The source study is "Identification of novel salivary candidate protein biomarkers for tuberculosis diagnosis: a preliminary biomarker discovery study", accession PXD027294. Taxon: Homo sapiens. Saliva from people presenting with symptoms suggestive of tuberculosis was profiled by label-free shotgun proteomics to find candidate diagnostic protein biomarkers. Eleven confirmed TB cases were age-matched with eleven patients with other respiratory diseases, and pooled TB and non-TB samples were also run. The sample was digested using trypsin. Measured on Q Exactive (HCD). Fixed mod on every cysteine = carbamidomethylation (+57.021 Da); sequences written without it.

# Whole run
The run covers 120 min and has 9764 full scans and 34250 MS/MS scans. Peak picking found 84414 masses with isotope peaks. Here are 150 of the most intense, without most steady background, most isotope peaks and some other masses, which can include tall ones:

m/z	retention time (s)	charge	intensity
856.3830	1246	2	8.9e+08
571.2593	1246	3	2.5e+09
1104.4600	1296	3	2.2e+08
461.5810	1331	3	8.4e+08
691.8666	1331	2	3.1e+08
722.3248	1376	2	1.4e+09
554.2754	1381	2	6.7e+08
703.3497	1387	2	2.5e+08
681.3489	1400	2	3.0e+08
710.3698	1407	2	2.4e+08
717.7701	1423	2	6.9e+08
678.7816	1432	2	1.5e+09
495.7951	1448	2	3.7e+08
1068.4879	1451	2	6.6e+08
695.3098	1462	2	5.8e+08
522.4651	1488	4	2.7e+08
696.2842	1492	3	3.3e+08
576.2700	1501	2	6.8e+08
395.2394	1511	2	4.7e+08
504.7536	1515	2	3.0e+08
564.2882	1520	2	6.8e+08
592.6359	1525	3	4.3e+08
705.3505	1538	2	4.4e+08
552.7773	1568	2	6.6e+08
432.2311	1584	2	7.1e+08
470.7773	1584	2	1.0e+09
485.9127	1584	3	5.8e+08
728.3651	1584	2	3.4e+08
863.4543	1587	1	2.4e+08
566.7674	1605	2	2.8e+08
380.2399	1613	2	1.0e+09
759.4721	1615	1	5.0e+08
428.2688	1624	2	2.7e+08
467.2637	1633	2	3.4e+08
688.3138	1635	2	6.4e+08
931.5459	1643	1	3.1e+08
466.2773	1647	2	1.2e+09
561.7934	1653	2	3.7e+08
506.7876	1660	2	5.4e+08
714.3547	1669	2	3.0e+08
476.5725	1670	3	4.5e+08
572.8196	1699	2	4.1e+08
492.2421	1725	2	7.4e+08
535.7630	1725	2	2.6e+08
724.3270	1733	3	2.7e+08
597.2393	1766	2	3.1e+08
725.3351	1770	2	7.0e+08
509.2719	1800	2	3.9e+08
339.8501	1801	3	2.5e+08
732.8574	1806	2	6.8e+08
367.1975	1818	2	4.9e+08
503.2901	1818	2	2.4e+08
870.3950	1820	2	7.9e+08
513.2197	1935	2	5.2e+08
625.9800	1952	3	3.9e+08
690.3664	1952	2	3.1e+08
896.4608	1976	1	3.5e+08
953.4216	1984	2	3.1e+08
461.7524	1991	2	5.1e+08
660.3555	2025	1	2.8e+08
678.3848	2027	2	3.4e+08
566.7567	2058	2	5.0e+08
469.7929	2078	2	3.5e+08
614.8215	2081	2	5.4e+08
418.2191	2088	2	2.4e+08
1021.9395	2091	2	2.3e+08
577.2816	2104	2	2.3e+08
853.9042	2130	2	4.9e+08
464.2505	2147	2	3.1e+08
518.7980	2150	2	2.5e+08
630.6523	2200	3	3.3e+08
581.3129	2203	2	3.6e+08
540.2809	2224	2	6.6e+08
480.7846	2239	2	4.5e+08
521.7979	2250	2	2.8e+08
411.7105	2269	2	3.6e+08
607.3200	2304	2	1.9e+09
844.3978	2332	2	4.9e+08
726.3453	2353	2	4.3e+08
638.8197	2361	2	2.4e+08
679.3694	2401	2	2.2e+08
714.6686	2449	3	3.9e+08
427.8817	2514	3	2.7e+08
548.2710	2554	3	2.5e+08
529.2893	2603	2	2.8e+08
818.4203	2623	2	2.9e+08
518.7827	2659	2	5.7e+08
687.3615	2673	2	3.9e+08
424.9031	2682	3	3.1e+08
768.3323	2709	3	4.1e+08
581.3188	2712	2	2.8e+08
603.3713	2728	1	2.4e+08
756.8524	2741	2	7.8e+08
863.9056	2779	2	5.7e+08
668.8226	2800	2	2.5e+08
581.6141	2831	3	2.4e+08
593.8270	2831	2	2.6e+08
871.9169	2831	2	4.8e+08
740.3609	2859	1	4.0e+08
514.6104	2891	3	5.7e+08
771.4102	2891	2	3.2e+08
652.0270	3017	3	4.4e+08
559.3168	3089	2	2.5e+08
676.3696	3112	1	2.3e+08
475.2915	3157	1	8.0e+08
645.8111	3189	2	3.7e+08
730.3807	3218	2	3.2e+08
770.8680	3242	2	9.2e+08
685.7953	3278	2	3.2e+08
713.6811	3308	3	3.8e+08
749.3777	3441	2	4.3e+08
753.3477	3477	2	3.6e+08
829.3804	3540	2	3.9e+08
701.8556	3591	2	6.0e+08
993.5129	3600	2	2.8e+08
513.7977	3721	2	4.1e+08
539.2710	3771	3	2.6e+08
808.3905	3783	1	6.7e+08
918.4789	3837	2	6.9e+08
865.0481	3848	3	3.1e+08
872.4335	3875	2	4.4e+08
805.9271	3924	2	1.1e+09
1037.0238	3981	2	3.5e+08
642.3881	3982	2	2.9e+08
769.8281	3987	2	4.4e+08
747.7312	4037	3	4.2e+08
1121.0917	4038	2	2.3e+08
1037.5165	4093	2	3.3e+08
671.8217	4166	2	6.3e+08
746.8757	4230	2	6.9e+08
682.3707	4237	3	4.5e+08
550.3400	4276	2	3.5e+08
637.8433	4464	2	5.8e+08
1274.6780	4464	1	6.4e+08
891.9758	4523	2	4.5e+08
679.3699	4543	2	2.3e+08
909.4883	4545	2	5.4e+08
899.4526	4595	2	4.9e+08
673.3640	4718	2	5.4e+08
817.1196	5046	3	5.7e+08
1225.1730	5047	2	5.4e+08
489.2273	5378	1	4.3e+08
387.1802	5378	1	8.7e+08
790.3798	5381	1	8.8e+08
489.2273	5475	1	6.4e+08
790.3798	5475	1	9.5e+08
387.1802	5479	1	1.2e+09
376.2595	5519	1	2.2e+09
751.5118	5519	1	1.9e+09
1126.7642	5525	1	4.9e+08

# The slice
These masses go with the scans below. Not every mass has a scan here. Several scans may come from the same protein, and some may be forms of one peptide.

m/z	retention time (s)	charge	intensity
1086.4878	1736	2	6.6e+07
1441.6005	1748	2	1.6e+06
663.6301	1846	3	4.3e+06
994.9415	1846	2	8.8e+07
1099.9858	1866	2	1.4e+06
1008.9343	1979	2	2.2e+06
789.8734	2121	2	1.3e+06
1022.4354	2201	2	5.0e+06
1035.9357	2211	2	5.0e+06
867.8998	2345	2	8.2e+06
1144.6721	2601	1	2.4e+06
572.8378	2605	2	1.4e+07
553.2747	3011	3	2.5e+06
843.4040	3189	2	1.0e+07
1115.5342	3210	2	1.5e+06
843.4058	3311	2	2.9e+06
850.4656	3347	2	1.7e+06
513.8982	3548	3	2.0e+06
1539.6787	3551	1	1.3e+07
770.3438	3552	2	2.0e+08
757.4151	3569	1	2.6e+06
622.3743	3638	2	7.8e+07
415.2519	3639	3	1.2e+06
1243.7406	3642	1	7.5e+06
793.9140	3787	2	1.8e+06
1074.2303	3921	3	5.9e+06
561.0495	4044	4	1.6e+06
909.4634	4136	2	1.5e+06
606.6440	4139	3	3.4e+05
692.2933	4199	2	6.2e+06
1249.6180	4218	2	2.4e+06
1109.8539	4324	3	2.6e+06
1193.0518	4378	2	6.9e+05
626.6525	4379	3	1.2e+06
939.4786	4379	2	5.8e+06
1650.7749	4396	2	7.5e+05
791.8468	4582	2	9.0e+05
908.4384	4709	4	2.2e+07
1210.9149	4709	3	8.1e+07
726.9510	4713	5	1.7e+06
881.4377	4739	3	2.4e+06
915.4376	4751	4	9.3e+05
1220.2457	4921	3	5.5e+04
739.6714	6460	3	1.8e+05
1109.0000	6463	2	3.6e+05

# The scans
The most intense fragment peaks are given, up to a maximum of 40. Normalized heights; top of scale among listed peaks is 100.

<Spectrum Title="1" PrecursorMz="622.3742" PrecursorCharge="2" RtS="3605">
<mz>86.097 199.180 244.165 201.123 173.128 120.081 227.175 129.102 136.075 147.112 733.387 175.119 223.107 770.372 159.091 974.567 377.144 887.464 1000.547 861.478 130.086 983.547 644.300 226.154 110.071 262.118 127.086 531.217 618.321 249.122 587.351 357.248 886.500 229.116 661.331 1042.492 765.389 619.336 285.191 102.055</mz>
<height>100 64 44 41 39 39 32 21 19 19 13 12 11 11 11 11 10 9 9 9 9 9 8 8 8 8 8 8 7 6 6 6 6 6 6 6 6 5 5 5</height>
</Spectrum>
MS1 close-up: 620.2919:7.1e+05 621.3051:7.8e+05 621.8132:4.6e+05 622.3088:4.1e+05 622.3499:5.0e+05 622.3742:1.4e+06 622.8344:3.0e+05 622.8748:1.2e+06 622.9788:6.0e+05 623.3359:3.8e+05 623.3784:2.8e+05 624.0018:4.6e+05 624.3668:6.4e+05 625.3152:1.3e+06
Top hit: IIREIFPDIK (very likely)
From: DNA-binding protein RFX5 (RFX5, P48382)
Annotated peaks:
immonium L/I 86.097
immonium E 102.055
immonium F 120.081
y1-H2O 129.102
y1-NH3 130.086
y1 147.112
a2 199.180
DI-CO internal 201.123
b2 227.175
DI internal 229.116
y5 619.336
y7 861.478
y8-NH3 1000.547

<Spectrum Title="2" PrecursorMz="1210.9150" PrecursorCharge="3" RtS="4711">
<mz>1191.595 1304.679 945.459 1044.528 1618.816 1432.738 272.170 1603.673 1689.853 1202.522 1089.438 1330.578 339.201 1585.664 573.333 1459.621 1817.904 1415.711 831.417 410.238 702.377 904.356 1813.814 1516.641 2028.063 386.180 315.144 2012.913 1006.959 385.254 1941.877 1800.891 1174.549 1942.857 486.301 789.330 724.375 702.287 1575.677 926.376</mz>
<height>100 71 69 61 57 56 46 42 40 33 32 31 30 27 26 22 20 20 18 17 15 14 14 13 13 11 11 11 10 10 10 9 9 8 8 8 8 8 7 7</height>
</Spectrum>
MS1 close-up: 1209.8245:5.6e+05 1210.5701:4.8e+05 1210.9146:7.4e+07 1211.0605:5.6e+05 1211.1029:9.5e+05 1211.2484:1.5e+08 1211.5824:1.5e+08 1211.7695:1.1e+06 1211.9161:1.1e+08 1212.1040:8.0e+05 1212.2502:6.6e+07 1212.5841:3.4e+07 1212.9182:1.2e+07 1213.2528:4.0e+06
Top hit: YLCGAHSDGQLQEGSPIQAWQLFVNEESTIPR (near certain)
From: Polymeric immunoglobulin receptor (PIGR, P01833)
Annotated peaks:
y2 272.170
WQ internal 315.144
PIQ internal 339.201
y3 385.254
QAW internal 386.180
PIQA internal 410.238
y4 486.301
y5 573.333
y6 702.377
PIQAWQ internal 724.375
b7 789.330
y7 831.417
b8 904.356
y8 945.459
b19^2 1006.959
y9 1044.528
b10 1089.438
y10 1191.595
b11 1202.522
y11 1304.679
b12 1330.578
y12-NH3 1415.711
y12 1432.738
b13 1459.621
b14 1516.641
a15 1575.677
b15-H2O 1585.664
b15 1603.673
y13 1618.816
y14 1689.853
y15-NH3 1800.891
b17 1813.814
y15 1817.904
b18 1941.877
b19 2012.913
y17 2028.063

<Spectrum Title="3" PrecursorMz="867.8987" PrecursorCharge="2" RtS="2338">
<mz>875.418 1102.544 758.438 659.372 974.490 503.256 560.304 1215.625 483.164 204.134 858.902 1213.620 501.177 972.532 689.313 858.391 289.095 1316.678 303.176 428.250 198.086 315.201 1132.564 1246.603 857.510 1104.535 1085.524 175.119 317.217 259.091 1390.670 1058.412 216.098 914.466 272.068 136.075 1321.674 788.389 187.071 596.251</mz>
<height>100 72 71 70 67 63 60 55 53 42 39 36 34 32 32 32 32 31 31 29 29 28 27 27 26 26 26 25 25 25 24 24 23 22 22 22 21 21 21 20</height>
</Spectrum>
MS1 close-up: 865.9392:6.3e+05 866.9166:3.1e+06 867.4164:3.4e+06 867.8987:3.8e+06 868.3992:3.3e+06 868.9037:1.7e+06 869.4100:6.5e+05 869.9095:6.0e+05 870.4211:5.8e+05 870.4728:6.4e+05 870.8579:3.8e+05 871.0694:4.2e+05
Top hit: QSSGENCDVVVNT[Formyl]LGK (very likely)
From: Polymeric immunoglobulin receptor (PIGR, P01833)
Annotated peaks:
b2-H2O 198.086
y2 204.134
b2 216.098
y3 317.217
y4-H2O 428.250
y5 560.304
y6 659.372
y7 758.438
y8 857.510
parent-H2O^2 858.902
y9 972.532
b10-H2O 1058.412
y10 1132.564
y11 1246.603

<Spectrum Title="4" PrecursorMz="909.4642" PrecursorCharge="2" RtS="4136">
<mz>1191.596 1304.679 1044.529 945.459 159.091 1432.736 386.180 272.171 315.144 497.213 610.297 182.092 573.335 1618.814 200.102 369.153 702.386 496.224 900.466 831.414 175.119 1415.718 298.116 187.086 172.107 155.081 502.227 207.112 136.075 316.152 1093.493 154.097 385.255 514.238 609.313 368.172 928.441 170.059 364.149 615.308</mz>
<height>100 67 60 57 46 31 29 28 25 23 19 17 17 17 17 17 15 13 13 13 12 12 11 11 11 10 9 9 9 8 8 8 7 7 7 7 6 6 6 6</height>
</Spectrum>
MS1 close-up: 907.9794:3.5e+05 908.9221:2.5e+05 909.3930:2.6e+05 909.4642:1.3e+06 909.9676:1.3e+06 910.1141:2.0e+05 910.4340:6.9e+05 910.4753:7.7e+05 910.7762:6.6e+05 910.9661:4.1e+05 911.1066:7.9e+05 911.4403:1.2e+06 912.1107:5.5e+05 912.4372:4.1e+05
Relative to scan 2, the neutral mass is about 1812.81 Da lighter. Recurring here: that scan's y5, y7, y8, y9, y10, y11, y12 and y13. Moved by the same mass: that scan's b19 to 200.102 (b2 here).
Top hit: QAWQLFVNEESTIPR (near certain)
From: Polymeric immunoglobulin receptor (PIGR, P01833)
Annotated peaks:
immonium W 159.091
a2 172.107
y1 175.119
b2-H2O 182.092
b2 200.102
y2 272.171
WQ internal 315.144
b3-H2O 368.172
b3-NH3 369.153
y3 385.255
b3 386.180
b4-H2O 496.224
b4-NH3 497.213
b4 514.238
y5 573.335
b5-H2O 609.313
b5-NH3 610.297
y7 831.414
y8-NH3 928.441
y8 945.459
y9 1044.529
y10 1191.596
y11 1304.679
y12-NH3 1415.718
y12 1432.736
y13 1618.814

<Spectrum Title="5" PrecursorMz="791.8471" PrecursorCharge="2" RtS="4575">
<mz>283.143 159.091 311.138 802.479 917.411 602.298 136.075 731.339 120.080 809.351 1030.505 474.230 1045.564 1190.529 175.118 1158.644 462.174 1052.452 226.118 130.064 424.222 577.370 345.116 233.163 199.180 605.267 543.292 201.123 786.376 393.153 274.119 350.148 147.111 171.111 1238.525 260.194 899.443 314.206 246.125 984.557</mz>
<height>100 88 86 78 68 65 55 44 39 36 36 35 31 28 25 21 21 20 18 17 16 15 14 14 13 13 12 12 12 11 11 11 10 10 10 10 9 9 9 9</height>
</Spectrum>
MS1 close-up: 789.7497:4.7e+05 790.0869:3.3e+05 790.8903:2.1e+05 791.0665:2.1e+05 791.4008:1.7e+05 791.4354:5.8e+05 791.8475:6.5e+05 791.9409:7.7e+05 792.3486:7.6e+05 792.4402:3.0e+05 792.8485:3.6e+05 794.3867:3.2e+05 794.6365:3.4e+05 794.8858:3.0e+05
Top hit: [Carbamyl]-YWCLWEGAQNGR (very likely)
From: Polymeric immunoglobulin receptor (PIGR, P01833)
Annotated peaks:
immonium Y 136.075
immonium W 159.091
y1 175.118
b2 393.153
y6 602.298
y7 731.339
y8 917.411
y9 1030.505
y10 1190.529

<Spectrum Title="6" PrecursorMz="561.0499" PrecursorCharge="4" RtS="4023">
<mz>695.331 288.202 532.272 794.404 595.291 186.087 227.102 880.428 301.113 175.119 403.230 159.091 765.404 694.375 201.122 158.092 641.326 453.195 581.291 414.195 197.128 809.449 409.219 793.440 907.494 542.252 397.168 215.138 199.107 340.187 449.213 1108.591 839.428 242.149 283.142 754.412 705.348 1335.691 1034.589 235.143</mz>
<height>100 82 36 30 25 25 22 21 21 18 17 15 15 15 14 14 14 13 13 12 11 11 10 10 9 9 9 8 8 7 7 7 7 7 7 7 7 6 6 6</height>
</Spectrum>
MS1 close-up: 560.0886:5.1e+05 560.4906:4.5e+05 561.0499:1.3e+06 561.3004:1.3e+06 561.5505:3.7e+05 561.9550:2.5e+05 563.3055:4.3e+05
Top hit: NADLQVLKPEPELVYEDLR (near certain)
From: Polymeric immunoglobulin receptor (PIGR, P01833)
Annotated peaks:
a2 158.092
y1 175.119
b2 186.087
PE-CO internal 199.107
PE internal 227.102
LQ internal 242.149
y2 288.202
b3 301.113
PEL internal 340.187
b4-NH3 397.168
y3 403.230
b4 414.195
PEPE internal 453.195
y4 532.272
b5 542.252
b6 641.326
y5 695.331
b7 754.412
b14-NH3^2 765.404
y6 794.404
y7 907.494
b10 1108.591

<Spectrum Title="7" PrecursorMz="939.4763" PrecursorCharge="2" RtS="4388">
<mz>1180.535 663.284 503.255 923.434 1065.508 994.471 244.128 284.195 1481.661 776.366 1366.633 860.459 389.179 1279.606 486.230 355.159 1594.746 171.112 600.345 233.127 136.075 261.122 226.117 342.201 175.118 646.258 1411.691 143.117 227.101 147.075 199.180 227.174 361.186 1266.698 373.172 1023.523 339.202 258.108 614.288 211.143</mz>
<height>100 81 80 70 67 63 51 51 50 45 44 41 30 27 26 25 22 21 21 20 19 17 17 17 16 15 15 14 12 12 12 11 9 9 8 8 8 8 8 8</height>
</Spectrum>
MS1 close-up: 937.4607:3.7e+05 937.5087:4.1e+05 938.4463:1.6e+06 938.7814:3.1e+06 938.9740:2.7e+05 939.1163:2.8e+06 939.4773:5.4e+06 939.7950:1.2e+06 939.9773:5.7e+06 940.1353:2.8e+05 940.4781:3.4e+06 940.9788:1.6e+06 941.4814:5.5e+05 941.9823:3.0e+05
Top hit: GIILDSVDAAFICPGSSR (near certain)
From: Hemopexin (HPX, P02790)
Annotated peaks:
a2 143.117
b2 171.112
y1 175.118
II-CO internal 199.180
II internal 227.174
DAA internal 258.108
b3 284.195
ILD internal 342.201
SVDA internal 373.172
y4-NH3 389.179
y5-NH3 486.230
y5 503.255
y6-NH3 646.258
y6 663.284
y7 776.366
y8 923.434
y9 994.471
y10 1065.508
y11 1180.535
y12 1279.606
y13 1366.633
y14 1481.661
y15 1594.746

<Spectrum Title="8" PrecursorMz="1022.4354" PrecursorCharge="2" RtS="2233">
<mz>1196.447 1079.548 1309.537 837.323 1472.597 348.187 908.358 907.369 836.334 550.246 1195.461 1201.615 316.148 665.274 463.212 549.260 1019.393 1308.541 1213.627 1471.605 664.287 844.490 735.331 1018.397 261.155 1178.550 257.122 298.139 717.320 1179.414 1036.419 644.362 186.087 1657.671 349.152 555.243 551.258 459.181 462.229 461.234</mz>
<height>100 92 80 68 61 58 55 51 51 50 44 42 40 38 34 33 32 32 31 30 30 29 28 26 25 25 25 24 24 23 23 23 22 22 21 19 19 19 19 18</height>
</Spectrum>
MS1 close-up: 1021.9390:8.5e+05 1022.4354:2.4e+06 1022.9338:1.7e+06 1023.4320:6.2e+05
Top hit: LSDAGQYLCQAGDDSN[Deamidated]SNK (very likely)
From: Polymeric immunoglobulin receptor (PIGR, P01833)
Annotated peaks:
GQ internal 186.087
AGQ internal 257.122
y2 261.155
b3-H2O 298.139
b3 316.148
y3 348.187
GQY internal 349.152
y4 463.212
y5 550.246
b6-NH3 555.243
y6 665.274
b7-H2O 717.320
b7 735.331
y8 837.323
y9 908.358
y10-H2O 1018.397
y10-NH3 1019.393
y10 1036.419
y11-NH3 1179.414
y11 1196.447
y12 1309.537
y13 1472.597
y15 1657.671

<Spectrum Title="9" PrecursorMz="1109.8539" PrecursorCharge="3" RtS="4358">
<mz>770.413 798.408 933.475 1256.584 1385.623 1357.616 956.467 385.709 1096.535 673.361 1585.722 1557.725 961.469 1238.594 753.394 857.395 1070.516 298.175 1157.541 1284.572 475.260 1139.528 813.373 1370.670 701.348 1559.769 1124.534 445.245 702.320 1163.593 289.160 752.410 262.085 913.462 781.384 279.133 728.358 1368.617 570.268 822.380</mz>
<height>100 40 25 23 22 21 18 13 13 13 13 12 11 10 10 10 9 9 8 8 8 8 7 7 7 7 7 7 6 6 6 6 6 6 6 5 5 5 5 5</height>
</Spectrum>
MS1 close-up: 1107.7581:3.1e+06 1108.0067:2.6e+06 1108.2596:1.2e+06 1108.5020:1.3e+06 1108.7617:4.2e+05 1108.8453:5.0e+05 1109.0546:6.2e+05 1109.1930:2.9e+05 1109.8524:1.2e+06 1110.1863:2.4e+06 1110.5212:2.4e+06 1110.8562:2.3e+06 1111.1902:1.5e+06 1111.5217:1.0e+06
Top hit: SPIFGPEEVNSVEGNSVS[Formyl]ITCYYPPTSVNR (toss-up); alternatively SPIFGPEEVNSVEGNS[Formyl]VSITCYYPPTSVNR (long shot); alternatively SPIFGPEEVNSVEGNSVSIT[Formyl]CYYPPTSVNR (long shot)
The site of the modification is ambiguous.
From: Polymeric immunoglobulin receptor (PIGR, P01833)
Annotated peaks, assuming the first:
TC internal 262.085
y2 289.160
b3 298.175
y7^2 385.709
b4 445.245
y4 475.260
y6 673.361
b7 728.358
y7-H2O 752.410
y7-NH3 753.394
y7 770.413
b8 857.395
y8 933.475
b9 956.467
b10 1070.516
y9 1096.535
b11-H2O 1139.528
b11 1157.541
b12-H2O 1238.594
y11 1357.616
b13-NH3 1368.617
y13 1585.722

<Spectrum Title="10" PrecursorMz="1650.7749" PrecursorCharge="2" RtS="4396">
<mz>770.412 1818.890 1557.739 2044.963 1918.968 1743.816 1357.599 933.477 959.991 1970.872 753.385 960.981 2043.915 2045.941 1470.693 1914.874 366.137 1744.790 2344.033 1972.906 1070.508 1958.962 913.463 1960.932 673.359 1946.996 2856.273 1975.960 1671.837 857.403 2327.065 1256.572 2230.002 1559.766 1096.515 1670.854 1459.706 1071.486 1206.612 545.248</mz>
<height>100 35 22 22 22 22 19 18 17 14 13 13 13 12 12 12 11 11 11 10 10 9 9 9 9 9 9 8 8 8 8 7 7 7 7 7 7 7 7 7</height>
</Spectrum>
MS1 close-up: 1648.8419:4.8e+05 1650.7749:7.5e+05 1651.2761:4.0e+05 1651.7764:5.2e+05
Top hit: SPIFGPEEVN[Deamidated]SVEGNSVSITCYYPPTSVNR (likely); alternatively SPIFGPEEVNSVEGNSVSITCYYPPTSVNR picked at isotope +1 (long shot)
The extra dalton could be deamidation or an isotope peak.
From: Polymeric immunoglobulin receptor (PIGR, P01833)
Annotated peaks, assuming the first:
y6 673.359
y7-NH3 753.385
y7 770.412
b8 857.403
y8 933.477
b10 1071.486
y9 1096.515
y10 1256.572
y11 1357.599
y12 1470.693
y13 1557.739
b17 1743.816
y17 1914.874
y18 2043.915
b20 2044.963
y20 2230.002
y21-H2O 2327.065
y26 2856.273

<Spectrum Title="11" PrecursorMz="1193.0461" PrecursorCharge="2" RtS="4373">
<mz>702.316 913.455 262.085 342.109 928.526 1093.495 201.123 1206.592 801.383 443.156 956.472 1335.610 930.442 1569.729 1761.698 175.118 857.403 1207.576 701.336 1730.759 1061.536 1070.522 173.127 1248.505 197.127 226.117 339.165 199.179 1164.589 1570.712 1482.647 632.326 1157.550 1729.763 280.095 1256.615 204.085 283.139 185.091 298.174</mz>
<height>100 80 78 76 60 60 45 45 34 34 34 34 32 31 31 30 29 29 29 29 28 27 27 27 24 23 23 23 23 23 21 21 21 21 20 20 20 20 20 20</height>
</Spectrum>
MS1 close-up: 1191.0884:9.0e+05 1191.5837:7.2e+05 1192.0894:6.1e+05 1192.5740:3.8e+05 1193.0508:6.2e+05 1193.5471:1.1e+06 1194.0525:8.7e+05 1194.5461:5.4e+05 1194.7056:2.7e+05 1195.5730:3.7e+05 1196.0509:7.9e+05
Top hit: SPIFGPEEVNSVEGNSVSITCY (very likely)
From: Polymeric immunoglobulin receptor (PIGR, P01833)
Annotated peaks:
b2 185.091
b3 298.174
y2 342.109
y3 443.156
b8 857.403
b9 956.472
b10 1070.522
b11 1157.550
b12 1256.615

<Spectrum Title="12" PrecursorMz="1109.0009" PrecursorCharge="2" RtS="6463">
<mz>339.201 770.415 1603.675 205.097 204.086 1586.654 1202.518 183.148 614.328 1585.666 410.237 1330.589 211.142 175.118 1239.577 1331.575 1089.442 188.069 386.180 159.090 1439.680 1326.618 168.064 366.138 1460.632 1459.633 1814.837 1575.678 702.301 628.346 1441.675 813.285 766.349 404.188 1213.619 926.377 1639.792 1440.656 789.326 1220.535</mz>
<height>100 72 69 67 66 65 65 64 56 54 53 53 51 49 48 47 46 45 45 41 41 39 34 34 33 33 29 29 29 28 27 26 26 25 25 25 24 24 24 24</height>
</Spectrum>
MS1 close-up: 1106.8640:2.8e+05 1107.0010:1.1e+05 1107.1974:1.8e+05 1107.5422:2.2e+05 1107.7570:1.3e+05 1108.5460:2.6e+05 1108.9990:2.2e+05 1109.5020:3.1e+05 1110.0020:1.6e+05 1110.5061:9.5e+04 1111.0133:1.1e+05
Relative to scan 2, the neutral mass is about 1413.74 Da lighter. Shared peaks include that scan's b7, b10, b11, b12, b13 and b15. Moved by the same mass: that scan's y17 to 614.328 (y5 here).
Top hit: YLCGAHSDGQLQEGSPIQAW (very likely)
From: Polymeric immunoglobulin receptor (PIGR, P01833)
Annotated peaks:
immonium W 159.090
y1 205.097
PIQ internal 339.201
y3-H2O 386.180
y3 404.188
PIQA internal 410.237
y5 614.328
b6 702.301
b7 789.326
b10 1089.442
b11 1202.518
y11-NH3 1239.577
b12 1330.589
b13 1459.633
b13 13C 1460.632
a15 1575.678
b15-H2O 1585.666
b15-NH3 1586.654
b15 1603.675

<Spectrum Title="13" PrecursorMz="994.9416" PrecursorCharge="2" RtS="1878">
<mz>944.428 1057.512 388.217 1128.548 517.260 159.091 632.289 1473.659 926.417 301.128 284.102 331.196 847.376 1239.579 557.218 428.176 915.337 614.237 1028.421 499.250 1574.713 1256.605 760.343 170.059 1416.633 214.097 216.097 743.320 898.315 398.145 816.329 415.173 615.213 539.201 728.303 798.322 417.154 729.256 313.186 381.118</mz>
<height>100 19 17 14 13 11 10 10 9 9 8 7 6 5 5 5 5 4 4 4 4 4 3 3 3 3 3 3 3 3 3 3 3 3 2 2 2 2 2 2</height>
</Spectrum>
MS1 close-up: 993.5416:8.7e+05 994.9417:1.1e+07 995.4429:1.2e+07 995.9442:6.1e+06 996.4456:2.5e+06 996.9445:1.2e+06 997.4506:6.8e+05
Top hit: WNNTGCQALPSQDEGPSK (near certain)
From: Polymeric immunoglobulin receptor (PIGR, P01833)
Annotated peaks:
immonium W 159.091
NT internal 216.097
b2-NH3 284.102
b2 301.128
y3-H2O 313.186
y3 331.196
y4 388.217
b3-NH3 398.145
b3 415.173
GCQA internal 417.154
PSQD internal 428.176
y5-H2O 499.250
y5 517.260
PSQDE internal 557.218
PSQDEG internal 614.237
y6 632.289
y7-NH3 743.320
y7 760.343
y8 847.376
b8-NH3 915.337
y9-H2O 926.417
y9 944.428
b9-NH3 1028.421
y10 1057.512
y11 1128.548
y12-NH3 1239.579
y12 1256.605
y13 1416.633
y14 1473.659
y15 1574.713

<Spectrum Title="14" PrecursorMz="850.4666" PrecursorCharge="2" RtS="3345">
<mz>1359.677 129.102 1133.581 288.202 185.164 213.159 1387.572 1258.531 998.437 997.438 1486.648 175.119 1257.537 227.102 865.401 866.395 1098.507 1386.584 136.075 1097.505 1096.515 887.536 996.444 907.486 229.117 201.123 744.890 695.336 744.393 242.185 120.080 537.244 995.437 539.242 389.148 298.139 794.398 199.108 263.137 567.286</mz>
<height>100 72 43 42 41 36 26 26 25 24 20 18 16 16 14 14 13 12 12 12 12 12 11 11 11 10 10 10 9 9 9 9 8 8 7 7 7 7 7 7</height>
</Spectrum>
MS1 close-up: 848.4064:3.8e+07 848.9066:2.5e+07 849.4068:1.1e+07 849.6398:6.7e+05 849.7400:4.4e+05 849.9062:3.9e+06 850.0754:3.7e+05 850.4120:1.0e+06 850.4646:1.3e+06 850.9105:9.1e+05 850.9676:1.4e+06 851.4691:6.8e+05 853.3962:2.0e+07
Against scan 6, this peptide measures about 541.25 Da lighter. The peaks in common include that scan's y1, y2, y5, y6 and y7. Shifted by that mass: that scan's b7 to 213.159 (b2 here).
Top hit: VLKPEPELVYEDLR (near certain)
From: Polymeric immunoglobulin receptor (PIGR, P01833)
Annotated peaks:
immonium Y 136.075
y1 175.119
a2 185.164
PE-CO internal 199.108
DL-CO internal 201.123
b2 213.159
PE internal 227.102
DL internal 229.117
LK internal 242.185
VY internal 263.137
y2 288.202
y5 695.336
y12^2 744.393
y12^2 13C 744.890
y6 794.398
y7 907.486
y9 1133.581
y11 1359.677

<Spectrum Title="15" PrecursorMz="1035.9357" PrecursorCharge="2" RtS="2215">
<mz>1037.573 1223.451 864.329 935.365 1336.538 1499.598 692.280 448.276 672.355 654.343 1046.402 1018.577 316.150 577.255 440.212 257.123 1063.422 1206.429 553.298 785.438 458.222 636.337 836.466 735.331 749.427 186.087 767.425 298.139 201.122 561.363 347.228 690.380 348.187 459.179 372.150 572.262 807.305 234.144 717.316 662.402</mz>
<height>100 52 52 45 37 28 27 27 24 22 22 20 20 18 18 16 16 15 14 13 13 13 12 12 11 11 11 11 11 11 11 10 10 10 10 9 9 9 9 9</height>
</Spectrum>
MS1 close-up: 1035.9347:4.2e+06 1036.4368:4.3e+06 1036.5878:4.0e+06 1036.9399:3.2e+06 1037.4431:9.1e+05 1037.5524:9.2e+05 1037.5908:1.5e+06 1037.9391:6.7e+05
Relative to scan 8, this peptide measures about 27.00 Da heavier. Recurring here: that scan's b3, b7 and y3. Moved by the same mass: that scan's y5 to 577.255, y6 to 692.280, y8 to 864.329, y9 to 935.365, y10 to 1063.422.
Top hit: LSDAGQYLCQAGDDS[Formyl]NSNK (likely); alternatively LSDAGQYLCQAGDDSNS[Formyl]NK (long shot)
The site of the modification is ambiguous.
From: Polymeric immunoglobulin receptor (PIGR, P01833)
Annotated peaks, assuming the first:
GQ internal 186.087
b2 201.122
AGQ internal 257.123
b3-H2O 298.139
b3 316.150
y3 348.187
DAGQ internal 372.150
y9-H2O^2 459.179
b6 572.262
y5 577.255
y6 692.280
b7-H2O 717.316
b7 735.331
y7 807.305
y8 864.329
y9 935.365
y10-NH3 1046.402
y10 1063.422
y11-NH3 1206.429
y11 1223.451
y12 1336.538
y13 1499.598

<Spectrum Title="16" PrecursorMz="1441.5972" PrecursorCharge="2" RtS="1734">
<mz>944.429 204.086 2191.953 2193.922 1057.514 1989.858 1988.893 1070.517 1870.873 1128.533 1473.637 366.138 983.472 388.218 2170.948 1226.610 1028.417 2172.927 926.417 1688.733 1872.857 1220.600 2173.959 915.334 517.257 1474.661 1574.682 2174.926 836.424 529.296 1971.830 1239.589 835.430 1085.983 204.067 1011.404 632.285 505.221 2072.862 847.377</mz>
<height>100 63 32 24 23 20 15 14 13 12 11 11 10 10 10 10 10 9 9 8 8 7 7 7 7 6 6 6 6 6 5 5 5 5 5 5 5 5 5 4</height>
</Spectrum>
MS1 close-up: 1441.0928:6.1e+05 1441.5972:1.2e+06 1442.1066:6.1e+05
Top hit: WN[Glycan:HexNAc2Hex3]NTGCQALPSQDEGPSK picked at isotope +1 (very likely)
From: Polymeric immunoglobulin receptor (PIGR, P01833)
Annotated peaks:
HexNAc 204.086
HexHexNAc 366.138
y4 388.218
y5 517.257
y6 632.285
y8 847.377
b8-NH3 915.334
y9-H2O 926.417
y9 944.429
b9-NH3 1028.417
y10 1057.514
y11 1128.533
y12-NH3 1239.589
y14 1473.637
y15 1574.682
y16 1688.733
Y0 1988.893
Y1 2191.953

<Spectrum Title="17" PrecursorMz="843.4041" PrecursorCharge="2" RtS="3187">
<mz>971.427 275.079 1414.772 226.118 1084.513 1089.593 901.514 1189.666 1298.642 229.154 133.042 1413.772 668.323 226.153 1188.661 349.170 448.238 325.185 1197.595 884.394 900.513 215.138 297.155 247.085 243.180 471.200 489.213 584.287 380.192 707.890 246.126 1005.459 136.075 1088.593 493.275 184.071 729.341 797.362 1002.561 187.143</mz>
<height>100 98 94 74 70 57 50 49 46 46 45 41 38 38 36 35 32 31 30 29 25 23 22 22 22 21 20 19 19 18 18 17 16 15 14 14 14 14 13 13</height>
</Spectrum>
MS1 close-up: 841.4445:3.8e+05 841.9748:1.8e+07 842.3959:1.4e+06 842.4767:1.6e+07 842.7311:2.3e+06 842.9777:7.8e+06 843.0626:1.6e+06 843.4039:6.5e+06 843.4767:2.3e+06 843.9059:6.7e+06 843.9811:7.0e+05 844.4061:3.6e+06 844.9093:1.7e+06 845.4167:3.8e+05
Top hit: GGCITLISSEGYVSS[Formyl]K (toss-up); alternatively GGCITLISSEGYVS[Formyl]SK (toss-up)
The site of the modification is ambiguous.
From: Polymeric immunoglobulin receptor (PIGR, P01833)
Annotated peaks, assuming the first:
immonium C(cam) 133.042
immonium Y 136.075
IT-CO internal 187.143
IT internal 215.138
a3 247.085
b3 275.079
y3 349.170
y4 448.238
b5-H2O 471.200
b5 489.213
b6-H2O 584.287
y6 668.323
y7 797.362
y8 884.394
y9 971.427
y10 1084.513
y11 1197.595
y12 1298.642

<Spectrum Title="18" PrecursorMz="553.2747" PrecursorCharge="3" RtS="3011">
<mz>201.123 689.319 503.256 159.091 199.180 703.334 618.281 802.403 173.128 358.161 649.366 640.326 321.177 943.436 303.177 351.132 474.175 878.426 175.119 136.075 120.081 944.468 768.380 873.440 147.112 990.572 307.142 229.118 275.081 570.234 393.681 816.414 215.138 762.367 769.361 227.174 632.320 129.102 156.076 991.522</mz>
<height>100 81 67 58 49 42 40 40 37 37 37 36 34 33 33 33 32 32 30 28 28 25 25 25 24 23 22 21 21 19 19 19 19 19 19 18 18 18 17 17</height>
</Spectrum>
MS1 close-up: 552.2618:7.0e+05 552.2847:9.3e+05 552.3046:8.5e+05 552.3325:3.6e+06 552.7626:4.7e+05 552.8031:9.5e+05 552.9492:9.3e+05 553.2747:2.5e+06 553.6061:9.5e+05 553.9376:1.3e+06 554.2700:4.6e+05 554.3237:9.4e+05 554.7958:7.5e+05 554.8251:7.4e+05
Top hit: GGCITLISSEGYVSSK (very likely)
From: Polymeric immunoglobulin receptor (PIGR, P01833)
Annotated peaks:
y1-H2O 129.102
immonium Y 136.075
y1 147.112
b3 275.081
y3 321.177
y6 640.326
y7 769.361
b8 802.403
y9 943.436
Another precursor seems to contribute: QCANLQAAIADAEQR (3+), giving y1 175.119, y2 303.177, b4 474.175, y4 503.256, y5 618.281, y6 689.319, y8 873.440

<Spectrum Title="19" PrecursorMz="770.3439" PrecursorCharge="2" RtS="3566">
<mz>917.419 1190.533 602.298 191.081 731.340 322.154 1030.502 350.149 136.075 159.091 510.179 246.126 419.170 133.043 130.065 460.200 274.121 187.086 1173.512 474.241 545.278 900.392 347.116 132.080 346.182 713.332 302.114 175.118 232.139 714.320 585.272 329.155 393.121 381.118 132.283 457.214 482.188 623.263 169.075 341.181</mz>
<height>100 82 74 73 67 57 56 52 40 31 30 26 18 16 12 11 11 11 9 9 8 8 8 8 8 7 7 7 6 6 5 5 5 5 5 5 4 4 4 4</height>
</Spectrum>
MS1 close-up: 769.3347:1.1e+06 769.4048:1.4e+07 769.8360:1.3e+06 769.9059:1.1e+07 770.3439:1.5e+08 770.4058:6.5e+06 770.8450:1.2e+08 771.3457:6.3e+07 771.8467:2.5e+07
Compared with scan 5, this peptide measures about 43.01 Da lighter. The peaks in common include scan 5's y1, y6, y7, y8, y9 and y10. Shifted by that mass: scan 5's b2 to 350.149.
Top hit: YWCLWEGAQNGR (near certain)
From: Polymeric immunoglobulin receptor (PIGR, P01833)
Annotated peaks:
immonium C(cam) 133.043
immonium Y 136.075
immonium W 159.091
y1 175.118
y2 232.139
CL-CO internal 246.126
CL internal 274.121
a2 322.154
y3-NH3 329.155
y3 346.182
WC internal 347.116
b2 350.149
y4-NH3 457.214
WCL internal 460.200
y4 474.241
a3 482.188
b3 510.179
y5 545.278
y6-NH3 585.272
y6 602.298
b4 623.263
y7-H2O 713.332
y7-NH3 714.320
y7 731.340
y8-NH3 900.392
y8 917.419
y9 1030.502
y10-NH3 1173.512
y10 1190.533

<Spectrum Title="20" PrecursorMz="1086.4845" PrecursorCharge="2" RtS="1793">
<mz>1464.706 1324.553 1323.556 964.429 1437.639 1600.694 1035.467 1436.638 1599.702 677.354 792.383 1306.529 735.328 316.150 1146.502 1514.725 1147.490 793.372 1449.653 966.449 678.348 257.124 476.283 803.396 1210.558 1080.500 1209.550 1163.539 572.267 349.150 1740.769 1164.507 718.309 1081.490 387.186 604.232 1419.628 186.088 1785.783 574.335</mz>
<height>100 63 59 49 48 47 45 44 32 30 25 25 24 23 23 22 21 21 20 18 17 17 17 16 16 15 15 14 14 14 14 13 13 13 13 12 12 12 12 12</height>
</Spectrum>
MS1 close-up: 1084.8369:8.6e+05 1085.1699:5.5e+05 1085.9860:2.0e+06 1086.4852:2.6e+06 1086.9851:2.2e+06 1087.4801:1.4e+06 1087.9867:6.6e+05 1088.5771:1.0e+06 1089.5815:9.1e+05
Top hit: LSDAGQYLCQAGDDSNSNKK picked at isotope +1 (very likely)
From: Polymeric immunoglobulin receptor (PIGR, P01833)
Annotated peaks:
GQ internal 186.088
AGQ internal 257.124
b3 316.150
GQY internal 349.150
b4 387.186
y4 476.283
b6 572.267
y6 677.354
b7 735.328
y7 792.383
y9 964.429
y10 1035.467
y11-NH3 1146.502
y12-NH3 1306.529
y12 1323.556
y12 13C 1324.553
y13 1436.638
y13 13C 1437.639
y14 1599.702
y14 13C 1600.694

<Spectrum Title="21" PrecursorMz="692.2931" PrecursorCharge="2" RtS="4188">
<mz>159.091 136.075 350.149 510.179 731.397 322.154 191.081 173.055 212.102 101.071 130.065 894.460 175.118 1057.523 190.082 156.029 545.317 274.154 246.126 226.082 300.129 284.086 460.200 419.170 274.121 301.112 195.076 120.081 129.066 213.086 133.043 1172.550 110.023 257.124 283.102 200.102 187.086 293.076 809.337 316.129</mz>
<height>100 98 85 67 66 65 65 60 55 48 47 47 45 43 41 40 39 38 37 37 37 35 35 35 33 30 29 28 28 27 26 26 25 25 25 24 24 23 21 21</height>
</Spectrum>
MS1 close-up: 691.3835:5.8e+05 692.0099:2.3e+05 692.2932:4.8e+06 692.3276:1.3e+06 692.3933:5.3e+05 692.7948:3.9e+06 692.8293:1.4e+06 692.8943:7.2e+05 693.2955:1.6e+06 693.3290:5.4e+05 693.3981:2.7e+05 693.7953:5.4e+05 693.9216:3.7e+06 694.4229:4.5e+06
Relative to scan 19, this peptide measures about 156.10 Da lighter. Recurring here: scan 19's b2 and b3. Moved by the same mass: that scan's y3 to 190.082 (y2 here).
Top hit: YWCLWEGAQNG (likely)
From: Polymeric immunoglobulin receptor (PIGR, P01833), if the peptide is right
Annotated peaks:
immonium Q 101.071
immonium C(cam) 133.043
immonium Y 136.075
immonium W 159.091
y2-NH3 173.055
y2 190.082
GAQ internal 257.124
y3-H2O 300.129
y3-NH3 301.112
a2 322.154
b2 350.149
WCL internal 460.200
b3 510.179
b5 809.337

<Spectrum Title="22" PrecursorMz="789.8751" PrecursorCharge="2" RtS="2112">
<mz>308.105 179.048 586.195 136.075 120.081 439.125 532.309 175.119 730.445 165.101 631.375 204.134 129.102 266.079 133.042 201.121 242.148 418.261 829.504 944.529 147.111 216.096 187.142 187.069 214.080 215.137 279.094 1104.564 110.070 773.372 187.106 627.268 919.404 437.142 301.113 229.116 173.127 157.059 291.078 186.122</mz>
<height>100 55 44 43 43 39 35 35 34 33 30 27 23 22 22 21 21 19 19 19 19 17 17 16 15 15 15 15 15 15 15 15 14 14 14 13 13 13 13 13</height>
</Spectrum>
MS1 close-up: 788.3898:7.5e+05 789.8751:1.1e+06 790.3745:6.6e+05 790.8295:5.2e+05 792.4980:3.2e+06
Top hit: SSGENCDVVVNTLGK (near certain)
From: Polymeric immunoglobulin receptor (PIGR, P01833)
Annotated peaks:
y1-H2O 129.102
immonium C(cam) 133.042
y1 147.111
b2-H2O 157.059
y2-H2O 186.122
y2-NH3 187.106
y2 204.134
b3-H2O 214.080
GEN internal 301.113
y4 418.261
y5 532.309
y6 631.375
y7 730.445
y8 829.504
y9 944.529
y10 1104.564

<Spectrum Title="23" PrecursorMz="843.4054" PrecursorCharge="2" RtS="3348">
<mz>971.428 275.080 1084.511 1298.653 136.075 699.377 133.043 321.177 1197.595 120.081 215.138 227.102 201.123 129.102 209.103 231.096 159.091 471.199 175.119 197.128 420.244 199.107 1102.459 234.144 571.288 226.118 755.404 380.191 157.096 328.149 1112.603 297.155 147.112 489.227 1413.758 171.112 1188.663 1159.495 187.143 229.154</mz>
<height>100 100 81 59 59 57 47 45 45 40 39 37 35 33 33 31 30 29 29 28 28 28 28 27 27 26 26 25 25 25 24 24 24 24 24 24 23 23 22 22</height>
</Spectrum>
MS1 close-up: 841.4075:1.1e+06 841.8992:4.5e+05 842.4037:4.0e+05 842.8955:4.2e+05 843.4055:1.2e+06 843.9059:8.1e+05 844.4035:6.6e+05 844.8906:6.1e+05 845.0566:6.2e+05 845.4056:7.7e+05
Top hit: GGCITLISS[Formyl]EGYVSSK (toss-up); alternatively GGCITLIS[Formyl]SEGYVSSK (toss-up)
The site of the modification is ambiguous.
From: Polymeric immunoglobulin receptor (PIGR, P01833)
Annotated peaks, assuming the first:
y1-H2O 129.102
immonium C(cam) 133.043
immonium Y 136.075
y1 147.112
IT-CO internal 187.143
IT-H2O internal 197.128
IS internal 201.123
IT internal 215.138
y2 234.144
b3 275.080
y3 321.177
y4 420.244
b5-H2O 471.199
y9 971.428
y10 1084.511
y11 1197.595
y12 1298.653

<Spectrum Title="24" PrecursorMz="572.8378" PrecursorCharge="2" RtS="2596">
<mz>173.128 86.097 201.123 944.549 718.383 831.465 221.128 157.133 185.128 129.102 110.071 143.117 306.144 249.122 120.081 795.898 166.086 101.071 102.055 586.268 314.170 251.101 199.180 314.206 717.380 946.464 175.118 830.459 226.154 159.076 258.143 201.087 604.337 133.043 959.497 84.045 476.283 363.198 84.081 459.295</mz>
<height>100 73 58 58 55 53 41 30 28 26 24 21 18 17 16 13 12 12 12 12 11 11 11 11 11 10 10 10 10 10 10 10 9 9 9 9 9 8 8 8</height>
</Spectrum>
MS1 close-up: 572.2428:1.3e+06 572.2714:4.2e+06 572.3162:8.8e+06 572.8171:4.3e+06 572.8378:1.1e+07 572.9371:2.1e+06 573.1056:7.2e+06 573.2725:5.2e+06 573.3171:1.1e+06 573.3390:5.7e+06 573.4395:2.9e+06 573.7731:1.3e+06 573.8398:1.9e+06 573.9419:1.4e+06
Top hit: TVILNQLTSR (near certain)
From: Polymeric immunoglobulin receptor (PIGR, P01833)
Annotated peaks:
immonium Q-NH3 84.045
immonium L/I 86.097
immonium Q 101.071
a2 173.128
y1 175.118
b2 201.123
b3 314.206
y3 363.198
y4 476.283
y5 604.337
y6 718.383
y7 831.465
y8 944.549

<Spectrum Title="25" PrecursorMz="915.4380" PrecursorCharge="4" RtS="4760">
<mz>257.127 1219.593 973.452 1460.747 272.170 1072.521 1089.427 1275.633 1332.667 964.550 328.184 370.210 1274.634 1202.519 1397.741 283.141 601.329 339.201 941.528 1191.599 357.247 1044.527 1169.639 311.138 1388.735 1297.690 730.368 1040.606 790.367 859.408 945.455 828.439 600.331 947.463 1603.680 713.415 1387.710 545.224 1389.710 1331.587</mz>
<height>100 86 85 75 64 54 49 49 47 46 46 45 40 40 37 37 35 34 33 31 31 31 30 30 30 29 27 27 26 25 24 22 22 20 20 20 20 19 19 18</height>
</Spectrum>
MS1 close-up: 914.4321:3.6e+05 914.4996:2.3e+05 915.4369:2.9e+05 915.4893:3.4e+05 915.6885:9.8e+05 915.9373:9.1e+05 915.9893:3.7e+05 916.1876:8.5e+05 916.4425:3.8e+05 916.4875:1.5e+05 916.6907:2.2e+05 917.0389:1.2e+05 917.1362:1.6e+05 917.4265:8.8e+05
Top hit: YLCGAHSDGQLQEGSPIQAWQLFVNEES[Formyl]TIPR (long shot); alternatively YLCGAHSDGQLQEGSPIQAWQLFVNEEST[Formyl]IPR (long shot)
The site of the modification is ambiguous.
From: Polymeric immunoglobulin receptor (PIGR, P01833), if the peptide is right
Annotated peaks, assuming the first:
y2 272.170
PIQ internal 339.201
b10^2 545.224
y5 601.329
y6 730.368
y7 859.408
y8 973.452
y9 1072.521
b10 1089.427
b11 1202.519
y10 1219.593
y11 1332.667
y12 1460.747
b15 1603.680

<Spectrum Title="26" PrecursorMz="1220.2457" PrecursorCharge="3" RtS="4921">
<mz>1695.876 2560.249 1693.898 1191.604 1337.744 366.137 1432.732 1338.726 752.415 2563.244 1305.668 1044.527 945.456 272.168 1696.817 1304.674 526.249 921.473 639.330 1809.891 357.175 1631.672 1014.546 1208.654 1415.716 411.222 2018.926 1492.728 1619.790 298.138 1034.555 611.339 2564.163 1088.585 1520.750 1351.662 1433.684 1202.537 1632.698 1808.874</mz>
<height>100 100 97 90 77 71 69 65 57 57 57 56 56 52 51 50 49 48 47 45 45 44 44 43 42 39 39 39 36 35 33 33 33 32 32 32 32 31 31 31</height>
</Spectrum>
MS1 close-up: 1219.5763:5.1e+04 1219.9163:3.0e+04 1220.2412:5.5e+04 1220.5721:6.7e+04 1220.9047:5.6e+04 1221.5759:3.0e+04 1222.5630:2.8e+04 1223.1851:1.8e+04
Top hit: YLCGAHSDGQLQEGS[Formyl]PIQAWQLFVNEESTIPR (long shot)
From: Polymeric immunoglobulin receptor (PIGR, P01833), if the peptide is right
Annotated peaks:
y2 272.168
y8 945.456
y17^2 1014.546
y9 1044.527
y10 1191.604
b11 1202.537
y11 1304.674
y11 13C 1305.668
y12-NH3 1415.716
y12 1432.732
b15 1631.672

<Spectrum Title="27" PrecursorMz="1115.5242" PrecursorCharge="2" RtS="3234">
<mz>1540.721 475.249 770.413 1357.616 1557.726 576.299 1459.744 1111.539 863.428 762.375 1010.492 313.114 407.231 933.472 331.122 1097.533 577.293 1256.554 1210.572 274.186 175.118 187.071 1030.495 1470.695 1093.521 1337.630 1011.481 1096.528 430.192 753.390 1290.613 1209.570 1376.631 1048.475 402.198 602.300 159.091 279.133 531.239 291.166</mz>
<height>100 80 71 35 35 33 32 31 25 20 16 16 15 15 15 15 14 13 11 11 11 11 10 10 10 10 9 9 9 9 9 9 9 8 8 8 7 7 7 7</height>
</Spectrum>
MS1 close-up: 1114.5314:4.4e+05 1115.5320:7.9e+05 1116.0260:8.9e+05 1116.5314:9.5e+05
Top hit: SVEGNSVSITCYYPPTSVNR (very likely)
From: Polymeric immunoglobulin receptor (PIGR, P01833)
Annotated peaks:
y1 175.118
EG internal 187.071
TSVN internal 402.198
y5 576.299
y7-NH3 753.390
y7 770.413
y15-H2O^2 863.428
y8 933.472
y9 1096.528
y10 1256.554
y11 1357.616
y12 1470.695
y13-NH3 1540.721
y13 1557.726

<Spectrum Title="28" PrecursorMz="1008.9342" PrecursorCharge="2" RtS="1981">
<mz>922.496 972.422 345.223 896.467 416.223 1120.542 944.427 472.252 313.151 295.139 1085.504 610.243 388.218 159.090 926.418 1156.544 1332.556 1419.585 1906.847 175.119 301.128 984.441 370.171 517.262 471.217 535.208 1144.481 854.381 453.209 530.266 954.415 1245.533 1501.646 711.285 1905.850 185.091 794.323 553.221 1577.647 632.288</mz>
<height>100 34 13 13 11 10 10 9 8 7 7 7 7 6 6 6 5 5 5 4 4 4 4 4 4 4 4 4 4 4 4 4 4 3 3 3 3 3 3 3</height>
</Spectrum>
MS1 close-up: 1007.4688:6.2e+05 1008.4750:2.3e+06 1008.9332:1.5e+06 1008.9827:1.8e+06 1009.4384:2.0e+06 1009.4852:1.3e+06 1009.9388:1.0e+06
Top hit: WNNTGCQALPS[Formyl]QDEGPSK (toss-up)
From: Polymeric immunoglobulin receptor (PIGR, P01833), if the peptide is right
Annotated peaks:
immonium W 159.090
b2 301.128
y4 388.218
y5 517.262
y6 632.288
y9-H2O 954.415
y9 972.422
y10 1085.504
y11 1156.544
y14 1501.646

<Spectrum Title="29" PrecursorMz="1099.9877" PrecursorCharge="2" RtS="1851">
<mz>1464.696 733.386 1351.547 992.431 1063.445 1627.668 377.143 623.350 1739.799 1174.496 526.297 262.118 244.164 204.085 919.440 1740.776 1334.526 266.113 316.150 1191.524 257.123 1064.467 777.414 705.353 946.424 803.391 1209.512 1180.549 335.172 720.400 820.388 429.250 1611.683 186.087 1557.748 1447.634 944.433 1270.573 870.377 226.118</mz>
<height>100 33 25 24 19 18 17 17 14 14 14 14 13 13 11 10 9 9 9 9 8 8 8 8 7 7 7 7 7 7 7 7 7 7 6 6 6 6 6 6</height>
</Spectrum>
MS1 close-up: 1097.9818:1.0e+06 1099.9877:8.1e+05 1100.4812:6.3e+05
Top hit: LSDAGQYLCQAGDDS[Formyl]NSNKK (long shot); alternatively LSDAGQYLCQAGDDSNS[Formyl]NKK (long shot)
The site of the modification is ambiguous.
From: Polymeric immunoglobulin receptor (PIGR, P01833), if the peptide is right
Annotated peaks, assuming the first:
AGQ internal 257.123
b3 316.150
y6 705.353
y7 820.388
y9 992.431
y11-NH3 1174.496
y11 1191.524
y12-NH3 1334.526
y12 1351.547
y13-NH3 1447.634

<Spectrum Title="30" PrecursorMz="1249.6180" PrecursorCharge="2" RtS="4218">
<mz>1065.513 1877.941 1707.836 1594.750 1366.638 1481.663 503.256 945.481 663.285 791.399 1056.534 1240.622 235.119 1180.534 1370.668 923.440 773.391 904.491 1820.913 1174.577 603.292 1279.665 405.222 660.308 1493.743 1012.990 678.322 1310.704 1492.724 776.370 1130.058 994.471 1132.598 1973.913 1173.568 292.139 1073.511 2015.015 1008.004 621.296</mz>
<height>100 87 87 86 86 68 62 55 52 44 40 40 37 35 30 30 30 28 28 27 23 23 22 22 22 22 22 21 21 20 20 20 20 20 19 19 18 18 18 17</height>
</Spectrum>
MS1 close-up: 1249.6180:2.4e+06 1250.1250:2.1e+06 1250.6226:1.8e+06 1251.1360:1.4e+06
Compared with scan 7, the neutral mass is about 620.28 Da heavier. Recurring here: that scan's y7, y8, y9, y10, y11, y13, y14 and y15. Moved by the same mass: that scan's b2 to 791.399 (b8 here), b3 to 904.491 (b9 here).
Top hit: EVGTPHGIILDSVDAAFICPGSSR (near certain)
From: Hemopexin (HPX, P02790)
Annotated peaks:
PH internal 235.119
PHG internal 292.139
PHGI internal 405.222
y5 503.256
b6-H2O 603.292
b6 621.296
b7-H2O 660.308
y6 663.285
b7 678.322
b8-H2O 773.391
y7 776.370
b8 791.399
b9 904.491
y8 923.440
y9 994.471
y19^2 1008.004
y20^2 1056.534
y10 1065.513
b11 1132.598
y11 1180.534
parent-H2O^2 1240.622
y13 1366.638
y14 1481.663
y15 1594.750
y16 1707.836
y17 1820.913
y18 1877.941
y19 2015.015

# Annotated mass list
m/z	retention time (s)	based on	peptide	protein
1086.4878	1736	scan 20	LSDAGQYLCQAGDDSNSNKK picked at isotope +1	PIGR
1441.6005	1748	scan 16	WN[Glycan:HexNAc2Hex3]NTGCQALPSQDEGPSK picked at isotope +1	PIGR
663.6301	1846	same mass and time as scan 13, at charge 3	WNNTGCQALPSQDEGPSK	PIGR
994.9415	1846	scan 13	WNNTGCQALPSQDEGPSK	PIGR
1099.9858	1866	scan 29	LSDAGQYLCQAGDDS[Formyl]NSNKK (only a guess)	PIGR, if the peptide is right
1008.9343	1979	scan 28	WNNTGCQALPS[Formyl]QDEGPSK (only a guess)	PIGR, if the peptide is right
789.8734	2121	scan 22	SSGENCDVVVNTLGK	PIGR
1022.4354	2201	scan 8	LSDAGQYLCQAGDDSN[Deamidated]SNK	PIGR
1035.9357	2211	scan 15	LSDAGQYLCQAGDDS[Formyl]NSNK (site uncertain)	PIGR
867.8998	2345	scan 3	QSSGENCDVVVNT[Formyl]LGK	PIGR
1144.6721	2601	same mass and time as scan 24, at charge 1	TVILNQLTSR	PIGR
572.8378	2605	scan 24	TVILNQLTSR	PIGR
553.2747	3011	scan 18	GGCITLISSEGYVSSK	PIGR
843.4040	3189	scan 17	GGCITLISSEGYVSS[Formyl]K (site uncertain)	PIGR
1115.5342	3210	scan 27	SVEGNSVSITCYYPPTSVNR	PIGR
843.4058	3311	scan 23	GGCITLISS[Formyl]EGYVSSK (site uncertain)	PIGR
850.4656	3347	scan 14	VLKPEPELVYEDLR	PIGR
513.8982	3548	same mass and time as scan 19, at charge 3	YWCLWEGAQNGR	PIGR
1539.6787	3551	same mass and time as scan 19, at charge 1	YWCLWEGAQNGR	PIGR
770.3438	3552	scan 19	YWCLWEGAQNGR	PIGR
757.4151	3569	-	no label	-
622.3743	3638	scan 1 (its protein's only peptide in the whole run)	IIREIFPDIK	RFX5 (rests on one peptide)
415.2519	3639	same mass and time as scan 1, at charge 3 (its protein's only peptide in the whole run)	IIREIFPDIK	RFX5 (rests on one peptide)
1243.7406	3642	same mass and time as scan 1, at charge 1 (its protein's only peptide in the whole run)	IIREIFPDIK	RFX5 (rests on one peptide)
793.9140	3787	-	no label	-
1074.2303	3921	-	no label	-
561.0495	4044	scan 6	NADLQVLKPEPELVYEDLR	PIGR
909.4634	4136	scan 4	QAWQLFVNEESTIPR	PIGR
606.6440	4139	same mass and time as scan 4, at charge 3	QAWQLFVNEESTIPR	PIGR
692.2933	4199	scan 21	YWCLWEGAQNG (uncertain)	PIGR, if the peptide is right
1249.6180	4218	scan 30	EVGTPHGIILDSVDAAFICPGSSR	HPX
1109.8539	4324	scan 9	SPIFGPEEVNSVEGNSVS[Formyl]ITCYYPPTSVNR (site uncertain)	PIGR
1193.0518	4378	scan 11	SPIFGPEEVNSVEGNSVSITCY	PIGR
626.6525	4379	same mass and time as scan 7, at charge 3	GIILDSVDAAFICPGSSR	HPX
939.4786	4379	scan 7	GIILDSVDAAFICPGSSR	HPX
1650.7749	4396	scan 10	SPIFGPEEVN[Deamidated]SVEGNSVSITCYYPPTSVNR (uncertain)	PIGR
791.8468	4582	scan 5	[Carbamyl]-YWCLWEGAQNGR	PIGR
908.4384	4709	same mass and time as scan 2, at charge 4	YLCGAHSDGQLQEGSPIQAWQLFVNEESTIPR	PIGR
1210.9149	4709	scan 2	YLCGAHSDGQLQEGSPIQAWQLFVNEESTIPR	PIGR
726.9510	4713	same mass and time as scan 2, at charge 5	YLCGAHSDGQLQEGSPIQAWQLFVNEESTIPR	PIGR
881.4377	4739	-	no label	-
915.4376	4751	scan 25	YLCGAHSDGQLQEGSPIQAWQLFVNEES[Formyl]TIPR (only a guess)	PIGR, if the peptide is right
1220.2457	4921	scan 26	YLCGAHSDGQLQEGS[Formyl]PIQAWQLFVNEESTIPR (only a guess)	PIGR, if the peptide is right
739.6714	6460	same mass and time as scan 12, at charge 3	YLCGAHSDGQLQEGSPIQAW	PIGR
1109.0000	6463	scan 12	YLCGAHSDGQLQEGSPIQAW	PIGR

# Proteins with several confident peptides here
- Scans 2, 3, 4, 5, 6, 8, 9, 10, 11, 12, 13, 14, 15, 16, 17, 18, 19, 20, 22, 23, 24 and 27: 16 peptides of Polymeric immunoglobulin receptor (PIGR, P01833). These scans cover residues 20-49, 62-77, 212-250, 273-288, 323-354, 383-394, 425-434 and 498-515 of its 764 residues. Scans 21, 25, 26, 28 and 29 may belong here too.
- Scans 7 and 30: 2 peptides of Hemopexin (HPX, P02790). These scans cover residues 348-371 of its 462 residues.